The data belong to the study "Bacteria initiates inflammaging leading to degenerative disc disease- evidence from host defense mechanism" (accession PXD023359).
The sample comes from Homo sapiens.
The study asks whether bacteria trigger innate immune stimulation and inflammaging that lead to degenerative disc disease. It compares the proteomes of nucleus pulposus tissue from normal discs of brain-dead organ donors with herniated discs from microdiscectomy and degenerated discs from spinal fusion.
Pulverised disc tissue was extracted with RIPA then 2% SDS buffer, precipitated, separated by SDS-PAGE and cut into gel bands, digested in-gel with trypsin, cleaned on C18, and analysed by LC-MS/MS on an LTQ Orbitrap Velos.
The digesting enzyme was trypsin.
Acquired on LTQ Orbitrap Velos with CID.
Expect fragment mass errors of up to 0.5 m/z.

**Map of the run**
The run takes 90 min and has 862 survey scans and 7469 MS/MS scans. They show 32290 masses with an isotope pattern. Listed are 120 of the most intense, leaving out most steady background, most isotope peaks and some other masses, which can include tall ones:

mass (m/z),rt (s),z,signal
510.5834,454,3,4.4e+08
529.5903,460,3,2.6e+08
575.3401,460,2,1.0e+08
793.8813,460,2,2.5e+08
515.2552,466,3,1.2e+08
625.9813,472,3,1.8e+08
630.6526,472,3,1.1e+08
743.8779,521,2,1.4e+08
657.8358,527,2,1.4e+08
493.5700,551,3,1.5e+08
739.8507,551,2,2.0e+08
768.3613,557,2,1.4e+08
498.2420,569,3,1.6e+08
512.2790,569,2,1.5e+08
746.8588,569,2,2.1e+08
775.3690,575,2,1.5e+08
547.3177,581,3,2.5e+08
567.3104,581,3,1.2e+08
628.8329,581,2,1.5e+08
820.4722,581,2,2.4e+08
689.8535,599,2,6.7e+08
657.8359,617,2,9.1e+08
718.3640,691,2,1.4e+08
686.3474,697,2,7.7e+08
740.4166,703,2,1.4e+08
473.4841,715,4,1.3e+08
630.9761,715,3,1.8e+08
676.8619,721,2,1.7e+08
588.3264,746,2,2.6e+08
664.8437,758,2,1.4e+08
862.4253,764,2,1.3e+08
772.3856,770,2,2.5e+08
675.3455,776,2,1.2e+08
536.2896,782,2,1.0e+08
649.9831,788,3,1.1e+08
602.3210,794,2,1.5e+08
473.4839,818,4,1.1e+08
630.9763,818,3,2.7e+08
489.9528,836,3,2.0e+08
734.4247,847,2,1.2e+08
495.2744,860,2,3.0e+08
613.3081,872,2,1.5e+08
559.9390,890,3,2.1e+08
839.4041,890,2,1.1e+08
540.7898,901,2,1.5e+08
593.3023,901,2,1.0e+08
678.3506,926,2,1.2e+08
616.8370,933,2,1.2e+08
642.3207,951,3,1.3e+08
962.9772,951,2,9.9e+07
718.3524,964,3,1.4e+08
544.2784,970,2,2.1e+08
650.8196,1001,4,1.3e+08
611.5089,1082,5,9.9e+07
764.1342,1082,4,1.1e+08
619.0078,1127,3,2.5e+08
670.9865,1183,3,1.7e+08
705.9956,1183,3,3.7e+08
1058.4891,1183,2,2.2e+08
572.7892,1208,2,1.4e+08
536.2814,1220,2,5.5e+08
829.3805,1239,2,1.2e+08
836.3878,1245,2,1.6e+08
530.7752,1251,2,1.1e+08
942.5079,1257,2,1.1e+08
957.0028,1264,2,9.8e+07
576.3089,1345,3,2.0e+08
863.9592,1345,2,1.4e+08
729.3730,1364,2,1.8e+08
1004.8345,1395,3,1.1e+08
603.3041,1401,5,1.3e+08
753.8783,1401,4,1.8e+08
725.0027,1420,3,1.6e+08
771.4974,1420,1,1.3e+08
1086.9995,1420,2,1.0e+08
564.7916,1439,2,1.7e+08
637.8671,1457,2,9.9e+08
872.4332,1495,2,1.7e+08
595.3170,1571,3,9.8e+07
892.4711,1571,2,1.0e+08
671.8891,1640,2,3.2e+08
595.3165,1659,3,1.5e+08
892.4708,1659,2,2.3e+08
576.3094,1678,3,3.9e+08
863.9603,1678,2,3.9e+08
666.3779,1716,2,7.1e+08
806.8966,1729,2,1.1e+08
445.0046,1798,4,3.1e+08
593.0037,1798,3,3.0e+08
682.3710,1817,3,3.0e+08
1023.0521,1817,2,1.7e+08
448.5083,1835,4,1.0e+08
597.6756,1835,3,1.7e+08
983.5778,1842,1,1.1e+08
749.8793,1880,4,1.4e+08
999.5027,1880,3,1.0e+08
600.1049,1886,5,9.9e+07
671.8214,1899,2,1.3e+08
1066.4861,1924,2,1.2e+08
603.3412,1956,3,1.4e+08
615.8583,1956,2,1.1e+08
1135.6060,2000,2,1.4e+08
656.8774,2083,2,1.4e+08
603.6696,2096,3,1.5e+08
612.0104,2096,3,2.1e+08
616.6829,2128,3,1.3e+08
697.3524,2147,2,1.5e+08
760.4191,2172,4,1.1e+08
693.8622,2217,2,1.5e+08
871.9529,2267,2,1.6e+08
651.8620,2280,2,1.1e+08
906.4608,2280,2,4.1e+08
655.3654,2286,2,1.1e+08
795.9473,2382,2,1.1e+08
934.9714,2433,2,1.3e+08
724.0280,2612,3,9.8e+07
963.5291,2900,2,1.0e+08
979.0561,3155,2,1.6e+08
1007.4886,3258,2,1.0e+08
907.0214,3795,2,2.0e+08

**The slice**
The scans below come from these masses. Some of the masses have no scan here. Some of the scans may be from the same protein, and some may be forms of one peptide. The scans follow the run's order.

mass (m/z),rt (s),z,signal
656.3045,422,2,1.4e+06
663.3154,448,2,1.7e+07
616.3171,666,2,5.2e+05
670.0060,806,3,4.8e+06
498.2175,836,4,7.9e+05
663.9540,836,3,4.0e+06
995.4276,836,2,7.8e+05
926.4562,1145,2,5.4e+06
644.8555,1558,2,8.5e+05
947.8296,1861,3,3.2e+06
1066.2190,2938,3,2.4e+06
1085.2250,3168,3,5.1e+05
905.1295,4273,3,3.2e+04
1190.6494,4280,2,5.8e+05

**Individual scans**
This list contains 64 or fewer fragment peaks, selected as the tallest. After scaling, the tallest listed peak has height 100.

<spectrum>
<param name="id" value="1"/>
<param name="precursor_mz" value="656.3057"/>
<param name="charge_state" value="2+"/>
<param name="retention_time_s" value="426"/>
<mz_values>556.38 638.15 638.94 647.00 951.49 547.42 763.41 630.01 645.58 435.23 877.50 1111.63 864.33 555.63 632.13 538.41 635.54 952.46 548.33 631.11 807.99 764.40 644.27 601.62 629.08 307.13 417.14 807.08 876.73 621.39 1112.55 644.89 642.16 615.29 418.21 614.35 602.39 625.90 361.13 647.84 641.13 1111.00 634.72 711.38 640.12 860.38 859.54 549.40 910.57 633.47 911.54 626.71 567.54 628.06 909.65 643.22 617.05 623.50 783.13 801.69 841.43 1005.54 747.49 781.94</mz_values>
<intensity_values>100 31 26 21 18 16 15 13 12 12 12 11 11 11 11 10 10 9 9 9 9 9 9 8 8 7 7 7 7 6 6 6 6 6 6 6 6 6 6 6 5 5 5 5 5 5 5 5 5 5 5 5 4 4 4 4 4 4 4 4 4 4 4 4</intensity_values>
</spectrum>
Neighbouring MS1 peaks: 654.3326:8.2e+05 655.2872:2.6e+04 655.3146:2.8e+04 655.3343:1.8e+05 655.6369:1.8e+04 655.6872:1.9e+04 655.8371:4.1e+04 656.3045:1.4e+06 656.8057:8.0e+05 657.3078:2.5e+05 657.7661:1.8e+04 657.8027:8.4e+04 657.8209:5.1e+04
Interpreted peaks:
- 307.13: y2
- 361.13: b3
- 417.14: y3-H2O
- 435.23: y3
- 547.42: y9-H2O++
- 548.33: y4
- 556.38: y9++
- 763.41: y6
- 764.40: b7
- 860.38: b8-NH3
- 864.33: y7
- 877.50: b8
- 951.49: y8
- 952.46: y8 iso1
- 1005.54: b9
- 1111.63: y9
- 1112.55: y9 iso1
Rank 1: SIC(cam)STTNIQC(cam)K
Est. probability: 99%

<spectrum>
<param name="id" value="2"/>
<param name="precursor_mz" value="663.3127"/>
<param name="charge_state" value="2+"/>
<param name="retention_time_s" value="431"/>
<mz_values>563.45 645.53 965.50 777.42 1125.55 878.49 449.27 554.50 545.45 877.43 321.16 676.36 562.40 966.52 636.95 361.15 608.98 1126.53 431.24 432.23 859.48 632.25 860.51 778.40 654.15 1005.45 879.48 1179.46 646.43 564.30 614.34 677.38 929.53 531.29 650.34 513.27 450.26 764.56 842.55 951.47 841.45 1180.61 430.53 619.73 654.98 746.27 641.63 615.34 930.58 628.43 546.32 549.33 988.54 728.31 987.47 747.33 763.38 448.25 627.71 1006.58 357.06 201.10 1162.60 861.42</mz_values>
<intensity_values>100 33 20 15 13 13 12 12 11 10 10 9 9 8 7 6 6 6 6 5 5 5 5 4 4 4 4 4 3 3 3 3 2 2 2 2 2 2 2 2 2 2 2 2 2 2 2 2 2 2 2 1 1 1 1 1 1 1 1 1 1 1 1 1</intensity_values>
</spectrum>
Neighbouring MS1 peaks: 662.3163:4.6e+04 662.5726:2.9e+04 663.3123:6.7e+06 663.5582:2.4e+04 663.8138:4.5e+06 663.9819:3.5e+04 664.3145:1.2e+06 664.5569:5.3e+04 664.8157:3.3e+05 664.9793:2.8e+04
Compared with scan 1, the neutral mass is about 14.01 Da heavier. Shared peaks include scan 1's b3, b8 and b9. Shifted by that mass: that scan's y2 to 321.16, y3 to 449.27, y4 to 562.40, y6 to 777.42, y7 to 878.49.
Interpreted peaks:
- 321.16: y2
- 361.15: b3
- 449.27: y3
- 450.26: y3 iso1
- 531.29: b5-H2O
- 554.50: y9-H2O++
- 562.40: y4
- 563.45: y9++
- 632.25: b6-H2O
- 650.34: b6
- 676.36: y5
- 677.38: y5 iso1
- 777.42: y6
- 778.40: y6 iso1
- 859.48: b8-H2O
- 877.43: b8
- 878.49: y7
- 879.48: y7 iso1
- 965.50: y8
- 966.52: y8 iso1
- 1005.45: b9
- 1006.58: b9 iso1
- 1125.55: y9
- 1126.53: y9 iso1
- 1179.46: b10
- 1180.61: b10 iso1
Rank 1: SIC(cam)STTNIQC(pam)K
Est. probability: 90%

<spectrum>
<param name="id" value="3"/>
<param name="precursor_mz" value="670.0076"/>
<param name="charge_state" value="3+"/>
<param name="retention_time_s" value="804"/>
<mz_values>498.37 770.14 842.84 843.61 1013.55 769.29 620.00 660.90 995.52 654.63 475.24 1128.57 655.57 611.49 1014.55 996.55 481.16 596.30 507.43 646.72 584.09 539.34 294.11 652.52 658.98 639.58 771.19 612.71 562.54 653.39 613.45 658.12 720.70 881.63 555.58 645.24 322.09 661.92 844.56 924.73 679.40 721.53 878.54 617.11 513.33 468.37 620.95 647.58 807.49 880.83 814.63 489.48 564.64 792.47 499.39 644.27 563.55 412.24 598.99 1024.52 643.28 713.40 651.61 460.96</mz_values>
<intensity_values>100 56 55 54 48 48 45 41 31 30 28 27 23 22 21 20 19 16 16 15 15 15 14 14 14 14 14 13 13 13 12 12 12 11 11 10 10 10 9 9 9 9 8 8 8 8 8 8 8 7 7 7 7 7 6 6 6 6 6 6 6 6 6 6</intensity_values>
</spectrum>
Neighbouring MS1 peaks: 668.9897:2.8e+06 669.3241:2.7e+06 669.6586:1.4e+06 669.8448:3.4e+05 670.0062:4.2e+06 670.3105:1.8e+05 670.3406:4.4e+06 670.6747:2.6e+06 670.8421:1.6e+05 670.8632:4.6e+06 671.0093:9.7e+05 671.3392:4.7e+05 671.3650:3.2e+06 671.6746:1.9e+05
Interpreted peaks:
- 468.37: b4
- 475.24: y4
- 498.37: y9++
- 507.43: b9++
- 539.34: b5
- 555.58: y10++ or b10++
- 584.09: y11++
- 620.00: b11++
- 645.24: b17+++
- 713.40: b6
- 995.52: y9
- 996.55: y9 iso1
- 1013.55: b9
- 1014.55: b9 iso1
Rank 1: RVVIAC(pam)EGNPQVPVHFDG
Est. probability: 40%
Other contenders: another sequence or form (60%)

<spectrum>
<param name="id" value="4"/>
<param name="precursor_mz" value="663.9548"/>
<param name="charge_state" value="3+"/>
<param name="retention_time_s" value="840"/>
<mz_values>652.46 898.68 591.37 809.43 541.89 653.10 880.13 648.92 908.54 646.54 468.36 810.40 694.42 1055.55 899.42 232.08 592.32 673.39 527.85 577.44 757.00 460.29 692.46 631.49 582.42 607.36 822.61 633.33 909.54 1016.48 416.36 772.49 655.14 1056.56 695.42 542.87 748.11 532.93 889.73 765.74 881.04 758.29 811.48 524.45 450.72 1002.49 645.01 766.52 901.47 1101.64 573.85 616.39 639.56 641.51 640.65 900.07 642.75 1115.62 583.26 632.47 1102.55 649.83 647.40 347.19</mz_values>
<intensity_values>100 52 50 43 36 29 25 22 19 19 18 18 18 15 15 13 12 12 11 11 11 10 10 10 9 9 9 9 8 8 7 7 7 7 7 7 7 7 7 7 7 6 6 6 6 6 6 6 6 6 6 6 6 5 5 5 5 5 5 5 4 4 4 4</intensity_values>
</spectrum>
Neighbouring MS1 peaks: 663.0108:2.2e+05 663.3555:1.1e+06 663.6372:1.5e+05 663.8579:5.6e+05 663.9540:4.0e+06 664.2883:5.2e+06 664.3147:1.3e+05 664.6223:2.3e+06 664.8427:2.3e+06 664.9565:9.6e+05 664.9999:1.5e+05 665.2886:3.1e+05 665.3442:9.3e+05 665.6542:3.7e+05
Interpreted peaks:
- 232.08: y2
- 347.19: y3
- 460.29: y4
- 468.36: b8++
- 541.89: b9++
- 582.42: b10-H2O++
- 591.37: b10++
- 607.36: y5
- 633.33: b6
- 648.92: b11++
- 692.46: b12++
- 694.42: y6
- 695.42: y6 iso1
- 748.11: y12++
- 757.00: b13-H2O++
- 809.43: y7
- 810.40: y7 iso1
- 822.61: b14++
- 880.13: b15++
- 898.68: y15++
- 899.42: b16-H2O++
- 908.54: y8 or b16++
- 1055.55: y9
- 1056.56: y9 iso1
Rank 1: GHGEDHC(pam)QFVDSFLDGR
Est. probability: 85%
Other contenders: another sequence or form (15%)

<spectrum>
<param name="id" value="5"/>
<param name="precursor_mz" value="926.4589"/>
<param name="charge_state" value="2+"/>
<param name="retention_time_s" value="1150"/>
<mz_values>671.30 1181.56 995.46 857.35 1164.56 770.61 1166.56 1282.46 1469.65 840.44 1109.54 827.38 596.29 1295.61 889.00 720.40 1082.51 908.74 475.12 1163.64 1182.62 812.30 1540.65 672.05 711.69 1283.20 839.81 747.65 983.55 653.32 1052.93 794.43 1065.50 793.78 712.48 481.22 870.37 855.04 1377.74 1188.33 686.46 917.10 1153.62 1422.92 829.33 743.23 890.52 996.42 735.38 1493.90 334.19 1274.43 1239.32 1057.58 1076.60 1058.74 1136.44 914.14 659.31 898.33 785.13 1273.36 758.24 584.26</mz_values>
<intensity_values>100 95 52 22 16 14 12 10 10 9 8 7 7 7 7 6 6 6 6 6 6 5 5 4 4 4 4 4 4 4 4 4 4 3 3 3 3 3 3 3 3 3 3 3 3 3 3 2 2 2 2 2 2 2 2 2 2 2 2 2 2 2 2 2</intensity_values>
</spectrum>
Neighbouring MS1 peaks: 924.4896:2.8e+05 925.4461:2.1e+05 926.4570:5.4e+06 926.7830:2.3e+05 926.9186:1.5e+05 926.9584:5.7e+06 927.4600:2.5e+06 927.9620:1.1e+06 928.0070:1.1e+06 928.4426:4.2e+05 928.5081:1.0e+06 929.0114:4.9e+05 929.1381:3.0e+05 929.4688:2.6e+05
Interpreted peaks:
- 475.12: y4
- 653.32: y6-H2O
- 671.30: y6
- 686.46: b6
- 735.38: y13++
- 743.23: b7
- 770.61: y14++ or y7
- 827.38: y15++
- 840.44: b8-NH3
- 857.35: b8
- 995.46: y9
- 996.42: y9 iso1
- 1065.50: b10-NH3
- 1082.51: b10
- 1109.54: y10
- 1153.62: a11
- 1163.64: b11-H2O
- 1164.56: b11-NH3
- 1166.56: y11
- 1181.56: b11
- 1182.62: b11 iso1
- 1295.61: y12
- 1377.74: b13
- 1469.65: y13
- 1540.65: y14
Rank 1: VVIAC(pam)EGNPQVPVHFDG
Est. probability: 90%

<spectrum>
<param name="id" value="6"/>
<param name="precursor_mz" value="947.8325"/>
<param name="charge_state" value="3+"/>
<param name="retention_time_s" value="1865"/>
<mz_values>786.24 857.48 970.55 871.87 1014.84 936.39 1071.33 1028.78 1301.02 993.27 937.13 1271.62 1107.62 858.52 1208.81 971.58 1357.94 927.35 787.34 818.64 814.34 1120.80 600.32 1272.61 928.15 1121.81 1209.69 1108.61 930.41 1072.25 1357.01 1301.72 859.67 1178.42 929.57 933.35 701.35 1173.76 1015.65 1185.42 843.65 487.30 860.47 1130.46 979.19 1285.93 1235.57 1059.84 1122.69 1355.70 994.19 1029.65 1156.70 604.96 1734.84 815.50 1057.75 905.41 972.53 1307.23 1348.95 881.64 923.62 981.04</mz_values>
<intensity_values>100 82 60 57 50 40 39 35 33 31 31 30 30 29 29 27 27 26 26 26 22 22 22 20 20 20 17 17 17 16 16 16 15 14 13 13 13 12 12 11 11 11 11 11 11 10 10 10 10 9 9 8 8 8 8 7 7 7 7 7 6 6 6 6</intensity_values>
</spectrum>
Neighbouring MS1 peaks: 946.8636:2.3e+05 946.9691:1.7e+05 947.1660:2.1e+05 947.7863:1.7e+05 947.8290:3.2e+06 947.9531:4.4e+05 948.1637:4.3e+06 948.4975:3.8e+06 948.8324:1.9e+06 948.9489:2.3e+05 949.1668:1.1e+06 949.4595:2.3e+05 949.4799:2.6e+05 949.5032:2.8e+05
Interpreted peaks:
- 487.30: y4
- 600.32: y5
- 604.96: y10++
- 701.35: b6
- 786.24: y13++ or y6
- 814.34: b7
- 815.50: b7 iso1
- 843.65: y14++
- 857.48: y7
- 858.52: y7 iso1
- 905.41: y24+++
- 936.39: y16++ or b17++
- 970.55: y8 or b9
- 993.27: b18++
- 1014.84: y18++
- 1028.78: b19++
- 1057.75: b10
- 1071.33: y19++
- 1107.62: y9
- 1108.61: y9 iso1
- 1120.80: y20++
- 1156.70: b11
- 1178.42: b21++
- 1185.42: y21++
- 1235.57: b22++
- 1271.62: b12
- 1272.61: b12 iso1
- 1285.93: b23++
- 1301.02: y23++
- 1355.70: y11
- 1357.01: y24++
- 1734.84: b16
Rank 1: KLGC(pam)EVLGVSVDSQFTHLAWINTPR
Est. probability: 70%
Other contenders: another sequence or form (30%)

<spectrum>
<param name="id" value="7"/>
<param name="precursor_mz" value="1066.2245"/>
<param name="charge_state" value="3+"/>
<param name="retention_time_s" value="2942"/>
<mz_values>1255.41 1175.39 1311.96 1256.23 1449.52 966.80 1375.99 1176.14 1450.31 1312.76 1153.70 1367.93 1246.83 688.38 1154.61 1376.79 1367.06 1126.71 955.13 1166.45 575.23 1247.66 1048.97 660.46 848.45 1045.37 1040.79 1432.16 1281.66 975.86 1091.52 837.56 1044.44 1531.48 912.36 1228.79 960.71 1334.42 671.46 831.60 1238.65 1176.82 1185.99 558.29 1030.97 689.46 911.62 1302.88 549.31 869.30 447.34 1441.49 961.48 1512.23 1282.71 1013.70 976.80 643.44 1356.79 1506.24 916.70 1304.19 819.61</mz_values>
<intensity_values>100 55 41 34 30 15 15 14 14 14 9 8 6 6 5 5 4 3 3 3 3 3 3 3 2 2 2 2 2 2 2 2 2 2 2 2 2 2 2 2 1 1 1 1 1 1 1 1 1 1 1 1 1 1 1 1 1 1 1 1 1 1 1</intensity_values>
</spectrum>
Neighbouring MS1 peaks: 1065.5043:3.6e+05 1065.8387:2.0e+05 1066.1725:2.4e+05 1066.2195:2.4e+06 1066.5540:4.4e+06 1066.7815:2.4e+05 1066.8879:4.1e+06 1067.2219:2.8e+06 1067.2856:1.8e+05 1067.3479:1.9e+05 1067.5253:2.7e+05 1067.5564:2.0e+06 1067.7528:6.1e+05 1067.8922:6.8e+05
Interpreted peaks:
- 575.23: b4
- 660.46: a5
- 688.38: b5
- 689.46: b5 iso1
- 848.45: b6
- 966.80: y25+++
- 1040.79: y18++
- 1126.71: y20++
- 1153.70: y10
- 1154.61: y10 iso1
- 1175.39: y21++
- 1255.41: y22++
- 1281.66: y11
- 1282.71: y11 iso1
- 1311.96: y23++
- 1375.99: y24++
- 1449.52: y25++
Rank 1: WIFQIC(cam)PATETIVENLKPNTVYEFGVK
Est. probability: 99%

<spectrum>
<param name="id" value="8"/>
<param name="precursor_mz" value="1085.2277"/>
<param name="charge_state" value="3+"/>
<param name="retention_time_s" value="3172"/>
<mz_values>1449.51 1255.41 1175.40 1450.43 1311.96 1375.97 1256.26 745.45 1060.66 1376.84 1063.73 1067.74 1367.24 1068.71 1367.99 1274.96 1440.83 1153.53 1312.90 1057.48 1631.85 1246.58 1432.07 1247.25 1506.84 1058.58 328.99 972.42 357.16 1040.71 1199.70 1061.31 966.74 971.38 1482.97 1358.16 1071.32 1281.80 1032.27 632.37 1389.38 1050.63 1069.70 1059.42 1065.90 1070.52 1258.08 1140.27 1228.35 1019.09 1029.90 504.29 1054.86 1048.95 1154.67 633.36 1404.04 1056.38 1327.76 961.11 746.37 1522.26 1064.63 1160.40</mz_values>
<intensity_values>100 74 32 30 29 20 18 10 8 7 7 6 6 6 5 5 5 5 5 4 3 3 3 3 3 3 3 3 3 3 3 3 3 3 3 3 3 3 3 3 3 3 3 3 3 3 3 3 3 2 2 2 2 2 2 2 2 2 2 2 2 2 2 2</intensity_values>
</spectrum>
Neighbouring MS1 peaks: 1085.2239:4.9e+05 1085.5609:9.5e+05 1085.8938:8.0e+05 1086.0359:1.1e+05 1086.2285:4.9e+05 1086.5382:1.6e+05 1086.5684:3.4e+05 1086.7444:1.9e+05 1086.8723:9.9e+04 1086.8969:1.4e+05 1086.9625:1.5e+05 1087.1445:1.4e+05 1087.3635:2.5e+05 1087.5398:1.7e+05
Interpreted peaks:
- 357.16: b2
- 504.29: b3
- 632.37: b4
- 745.45: b5
- 746.37: b5 iso1
- 1040.71: y18++
- 1153.53: y10
- 1154.67: y10 iso1
- 1175.40: y21++
- 1255.41: y22++
- 1281.80: y11
- 1311.96: y23++
- 1375.97: y24++
- 1449.51: y25++
Rank 1: (cam)-WIFQIC(cam)PATETIVENLKPNTVYEFGVK
Est. probability: 35%
Other contenders: another sequence or form (65%)

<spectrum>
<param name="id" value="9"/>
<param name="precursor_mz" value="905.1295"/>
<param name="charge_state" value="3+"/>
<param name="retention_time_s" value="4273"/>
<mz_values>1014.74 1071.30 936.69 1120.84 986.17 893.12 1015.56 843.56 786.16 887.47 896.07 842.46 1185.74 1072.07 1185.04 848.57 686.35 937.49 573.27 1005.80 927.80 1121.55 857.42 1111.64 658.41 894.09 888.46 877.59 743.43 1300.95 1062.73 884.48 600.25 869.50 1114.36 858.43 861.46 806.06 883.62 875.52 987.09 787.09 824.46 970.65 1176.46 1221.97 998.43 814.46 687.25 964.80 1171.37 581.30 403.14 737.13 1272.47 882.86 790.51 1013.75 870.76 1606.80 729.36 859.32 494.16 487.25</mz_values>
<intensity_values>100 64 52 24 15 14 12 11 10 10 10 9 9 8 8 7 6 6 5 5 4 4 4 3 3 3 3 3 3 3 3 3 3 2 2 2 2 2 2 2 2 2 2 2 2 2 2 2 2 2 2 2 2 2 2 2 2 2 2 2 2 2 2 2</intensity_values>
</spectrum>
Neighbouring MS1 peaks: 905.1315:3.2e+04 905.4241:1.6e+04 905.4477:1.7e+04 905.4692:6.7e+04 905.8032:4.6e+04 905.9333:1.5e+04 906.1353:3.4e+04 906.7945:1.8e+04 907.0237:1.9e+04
Interpreted peaks:
- 487.25: y4
- 573.27: b5
- 600.25: y5
- 686.35: b6
- 687.25: b6 iso1
- 743.43: b7
- 786.16: y13++
- 824.46: b8-H2O
- 842.46: b8
- 843.56: y14++
- 857.42: y7
- 858.43: y7 iso1
- 893.12: y15++
- 936.69: y16++
- 970.65: y8
- 986.17: y17++
- 1014.74: y18++
- 1071.30: y19++
- 1111.64: y20-H2O++
- 1114.36: b20++
- 1120.84: y20++
- 1185.04: y21++
- 1606.80: b15
Rank 1: LGC(pam)EVLGVSVDSQFTHLAWINTPR
Est. probability: 85%
Other contenders: another sequence or form (15%)

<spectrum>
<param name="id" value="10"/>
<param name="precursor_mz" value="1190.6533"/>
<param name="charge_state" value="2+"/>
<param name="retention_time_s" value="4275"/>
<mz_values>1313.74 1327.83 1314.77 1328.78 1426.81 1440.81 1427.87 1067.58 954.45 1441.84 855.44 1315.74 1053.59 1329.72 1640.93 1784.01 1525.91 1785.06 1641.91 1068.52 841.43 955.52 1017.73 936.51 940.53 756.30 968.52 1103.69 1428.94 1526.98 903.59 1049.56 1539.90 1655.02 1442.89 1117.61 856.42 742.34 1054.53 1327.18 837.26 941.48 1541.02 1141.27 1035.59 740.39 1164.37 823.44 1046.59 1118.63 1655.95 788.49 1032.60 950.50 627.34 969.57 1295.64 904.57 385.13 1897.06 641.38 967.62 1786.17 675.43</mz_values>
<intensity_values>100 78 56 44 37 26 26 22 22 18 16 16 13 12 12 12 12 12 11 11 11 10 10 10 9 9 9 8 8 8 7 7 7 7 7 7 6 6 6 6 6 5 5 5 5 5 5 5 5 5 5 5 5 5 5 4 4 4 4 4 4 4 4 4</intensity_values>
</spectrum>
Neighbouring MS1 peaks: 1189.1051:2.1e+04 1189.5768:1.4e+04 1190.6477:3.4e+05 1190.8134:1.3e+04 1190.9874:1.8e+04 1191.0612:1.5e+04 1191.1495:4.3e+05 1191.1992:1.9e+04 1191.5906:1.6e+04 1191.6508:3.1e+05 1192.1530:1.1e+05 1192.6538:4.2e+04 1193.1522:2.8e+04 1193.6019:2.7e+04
Interpreted peaks:
- 675.43: y6
- 740.39: b7
- 788.49: y7
- 855.44: b8
- 856.42: b8 iso1
- 903.59: y8
- 904.57: y8 iso1
- 936.51: b9-H2O
- 954.45: b9
- 955.52: b9 iso1
- 1032.60: y9
- 1049.56: b10-H2O
- 1067.58: b10
- 1068.52: b10 iso1
- 1103.69: y10
- 1141.27: y21++
- 1295.64: y12-H2O
- 1313.74: y12
- 1314.77: y12 iso1
- 1426.81: y13
- 1427.87: y13 iso1
- 1525.91: y14
- 1526.98: y14 iso1
- 1640.93: y15
- 1641.91: y15 iso1
- 1784.01: y16
- 1785.06: y16 iso1
- 1897.06: y17
Rank 1: VPTADLE(me)DVLPLAEDITNILSK
Est. probability: 85%
Other contenders: another sequence or form (15%)

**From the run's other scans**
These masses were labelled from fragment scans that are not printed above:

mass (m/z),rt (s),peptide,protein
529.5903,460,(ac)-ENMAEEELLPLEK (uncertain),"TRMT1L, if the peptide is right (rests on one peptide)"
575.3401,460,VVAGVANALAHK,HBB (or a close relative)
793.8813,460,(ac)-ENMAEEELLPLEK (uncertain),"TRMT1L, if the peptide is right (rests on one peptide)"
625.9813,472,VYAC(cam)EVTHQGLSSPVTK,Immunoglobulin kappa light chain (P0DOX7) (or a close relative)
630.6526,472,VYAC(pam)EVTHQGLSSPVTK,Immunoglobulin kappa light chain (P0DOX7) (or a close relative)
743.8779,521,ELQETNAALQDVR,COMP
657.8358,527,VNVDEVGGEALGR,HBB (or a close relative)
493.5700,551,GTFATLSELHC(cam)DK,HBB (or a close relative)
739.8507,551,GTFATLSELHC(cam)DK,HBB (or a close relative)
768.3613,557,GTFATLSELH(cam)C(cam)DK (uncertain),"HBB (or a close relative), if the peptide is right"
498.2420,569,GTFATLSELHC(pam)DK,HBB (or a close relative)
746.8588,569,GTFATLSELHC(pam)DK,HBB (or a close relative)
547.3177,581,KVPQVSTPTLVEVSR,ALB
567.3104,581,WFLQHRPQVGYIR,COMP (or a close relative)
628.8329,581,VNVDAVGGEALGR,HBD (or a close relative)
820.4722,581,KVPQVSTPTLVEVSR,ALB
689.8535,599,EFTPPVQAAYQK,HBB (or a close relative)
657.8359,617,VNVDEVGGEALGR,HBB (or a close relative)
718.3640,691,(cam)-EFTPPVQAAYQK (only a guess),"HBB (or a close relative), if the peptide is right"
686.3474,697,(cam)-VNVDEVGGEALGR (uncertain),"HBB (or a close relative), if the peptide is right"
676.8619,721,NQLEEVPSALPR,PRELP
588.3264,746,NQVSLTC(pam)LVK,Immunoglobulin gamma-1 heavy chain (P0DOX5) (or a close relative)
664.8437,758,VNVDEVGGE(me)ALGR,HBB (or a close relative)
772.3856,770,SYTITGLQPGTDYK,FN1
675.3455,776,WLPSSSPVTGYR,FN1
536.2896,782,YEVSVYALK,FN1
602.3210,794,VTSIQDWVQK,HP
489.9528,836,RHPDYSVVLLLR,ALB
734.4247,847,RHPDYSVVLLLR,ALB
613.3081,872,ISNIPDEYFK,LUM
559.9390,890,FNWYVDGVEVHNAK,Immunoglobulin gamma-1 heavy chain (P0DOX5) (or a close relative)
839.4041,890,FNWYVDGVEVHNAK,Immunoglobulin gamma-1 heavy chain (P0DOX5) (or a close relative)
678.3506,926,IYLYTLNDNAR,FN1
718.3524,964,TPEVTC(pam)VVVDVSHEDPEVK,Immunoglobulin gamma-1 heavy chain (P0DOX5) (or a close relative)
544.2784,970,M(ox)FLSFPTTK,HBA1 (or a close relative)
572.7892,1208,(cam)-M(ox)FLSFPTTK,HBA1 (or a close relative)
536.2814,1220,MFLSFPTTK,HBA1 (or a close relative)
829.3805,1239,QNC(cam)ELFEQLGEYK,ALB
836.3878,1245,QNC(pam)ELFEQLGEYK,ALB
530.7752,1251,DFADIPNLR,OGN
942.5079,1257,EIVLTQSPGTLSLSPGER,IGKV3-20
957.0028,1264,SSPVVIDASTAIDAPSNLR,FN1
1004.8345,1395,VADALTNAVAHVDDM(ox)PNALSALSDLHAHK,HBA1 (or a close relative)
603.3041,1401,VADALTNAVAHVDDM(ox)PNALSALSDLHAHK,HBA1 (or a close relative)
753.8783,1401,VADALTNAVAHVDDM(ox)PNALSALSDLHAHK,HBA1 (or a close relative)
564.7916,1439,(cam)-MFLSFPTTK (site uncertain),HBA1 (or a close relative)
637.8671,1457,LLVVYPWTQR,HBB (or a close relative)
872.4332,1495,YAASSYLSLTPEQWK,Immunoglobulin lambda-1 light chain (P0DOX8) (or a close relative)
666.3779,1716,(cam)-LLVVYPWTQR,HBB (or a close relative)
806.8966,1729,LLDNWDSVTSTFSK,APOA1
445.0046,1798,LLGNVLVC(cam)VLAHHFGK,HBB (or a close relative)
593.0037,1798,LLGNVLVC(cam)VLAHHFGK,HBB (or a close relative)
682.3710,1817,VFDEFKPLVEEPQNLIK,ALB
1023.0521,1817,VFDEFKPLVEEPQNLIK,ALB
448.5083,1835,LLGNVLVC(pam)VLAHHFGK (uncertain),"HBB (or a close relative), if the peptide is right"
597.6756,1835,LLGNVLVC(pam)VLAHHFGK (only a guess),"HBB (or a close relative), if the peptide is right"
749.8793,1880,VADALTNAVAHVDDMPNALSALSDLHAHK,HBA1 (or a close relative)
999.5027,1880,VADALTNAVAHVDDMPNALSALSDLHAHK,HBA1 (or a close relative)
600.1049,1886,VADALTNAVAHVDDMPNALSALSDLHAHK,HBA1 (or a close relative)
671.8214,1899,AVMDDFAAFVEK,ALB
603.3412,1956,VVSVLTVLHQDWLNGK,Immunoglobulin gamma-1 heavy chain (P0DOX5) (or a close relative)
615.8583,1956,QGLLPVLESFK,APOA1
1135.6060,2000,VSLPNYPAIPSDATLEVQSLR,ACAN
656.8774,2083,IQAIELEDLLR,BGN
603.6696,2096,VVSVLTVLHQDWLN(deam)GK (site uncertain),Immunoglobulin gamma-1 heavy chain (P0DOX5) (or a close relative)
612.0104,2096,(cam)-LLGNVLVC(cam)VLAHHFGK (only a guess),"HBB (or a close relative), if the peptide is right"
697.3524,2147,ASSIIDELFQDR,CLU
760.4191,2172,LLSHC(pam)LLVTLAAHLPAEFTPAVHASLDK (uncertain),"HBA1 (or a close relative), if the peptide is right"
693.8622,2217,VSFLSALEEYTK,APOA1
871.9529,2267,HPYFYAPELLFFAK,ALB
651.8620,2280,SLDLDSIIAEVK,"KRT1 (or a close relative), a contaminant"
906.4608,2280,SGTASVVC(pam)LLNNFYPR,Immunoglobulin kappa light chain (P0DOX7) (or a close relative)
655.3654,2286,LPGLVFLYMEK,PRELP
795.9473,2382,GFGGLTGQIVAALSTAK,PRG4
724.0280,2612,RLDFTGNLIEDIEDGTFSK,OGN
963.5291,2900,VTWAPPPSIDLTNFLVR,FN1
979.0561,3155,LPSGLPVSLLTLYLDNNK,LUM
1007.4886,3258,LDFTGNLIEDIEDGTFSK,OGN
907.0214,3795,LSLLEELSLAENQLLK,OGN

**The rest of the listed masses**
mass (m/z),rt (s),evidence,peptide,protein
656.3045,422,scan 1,SIC(cam)STTNIQC(cam)K,RNASE4
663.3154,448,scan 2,SIC(cam)STTNIQC(pam)K,RNASE4
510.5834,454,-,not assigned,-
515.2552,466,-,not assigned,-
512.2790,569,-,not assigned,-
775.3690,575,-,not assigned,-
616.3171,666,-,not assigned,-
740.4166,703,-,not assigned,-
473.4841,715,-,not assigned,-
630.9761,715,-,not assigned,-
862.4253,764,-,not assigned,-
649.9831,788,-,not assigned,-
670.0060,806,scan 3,RVVIAC(pam)EGNPQVPVHFDG (only a guess),"RNASE4, if the peptide is right"
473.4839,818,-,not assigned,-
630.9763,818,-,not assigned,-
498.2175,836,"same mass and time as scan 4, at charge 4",GHGEDHC(pam)QFVDSFLDGR,ABI3BP
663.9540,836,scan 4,GHGEDHC(pam)QFVDSFLDGR,ABI3BP
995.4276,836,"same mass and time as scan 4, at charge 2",GHGEDHC(pam)QFVDSFLDGR,ABI3BP
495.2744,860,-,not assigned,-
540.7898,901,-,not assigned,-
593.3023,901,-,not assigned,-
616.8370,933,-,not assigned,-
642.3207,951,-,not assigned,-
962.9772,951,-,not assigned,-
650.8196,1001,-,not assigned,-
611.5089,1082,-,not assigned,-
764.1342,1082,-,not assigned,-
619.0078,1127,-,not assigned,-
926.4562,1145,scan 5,VVIAC(pam)EGNPQVPVHFDG,RNASE4
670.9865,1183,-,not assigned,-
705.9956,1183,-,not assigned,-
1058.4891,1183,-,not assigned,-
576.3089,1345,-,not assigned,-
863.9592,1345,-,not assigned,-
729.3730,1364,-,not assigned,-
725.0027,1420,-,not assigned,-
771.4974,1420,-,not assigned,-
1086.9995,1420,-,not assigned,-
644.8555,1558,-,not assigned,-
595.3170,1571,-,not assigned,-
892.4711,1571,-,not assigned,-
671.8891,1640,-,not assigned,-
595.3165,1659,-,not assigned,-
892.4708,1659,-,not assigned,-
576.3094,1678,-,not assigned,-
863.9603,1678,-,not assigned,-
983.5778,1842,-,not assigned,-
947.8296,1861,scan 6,KLGC(pam)EVLGVSVDSQFTHLAWINTPR (uncertain),"PRDX2, if the peptide is right"
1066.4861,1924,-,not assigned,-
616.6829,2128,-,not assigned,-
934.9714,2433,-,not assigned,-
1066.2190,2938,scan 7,WIFQIC(cam)PATETIVENLKPNTVYEFGVK,ABI3BP
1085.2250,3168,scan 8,(cam)-WIFQIC(cam)PATETIVENLKPNTVYEFGVK (only a guess),"ABI3BP, if the peptide is right"
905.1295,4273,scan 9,LGC(pam)EVLGVSVDSQFTHLAWINTPR,PRDX2
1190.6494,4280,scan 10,VPTADLE(me)DVLPLAEDITNILSK,GC

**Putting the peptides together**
- Scans 1, 2 and 5: 2 peptides of Ribonuclease 4 (RNASE4, P34096). These scans cover residues 83-93 and 131-147 of its 147 residues. Scan 3 may belong here too.
- Scans 4 and 7: 2 peptides of Target of Nesh-SH3 (ABI3BP, Q7Z7G0). These scans cover residues 169-195 and 1000-1016 of its 1068 residues. Scan 8 may belong here too.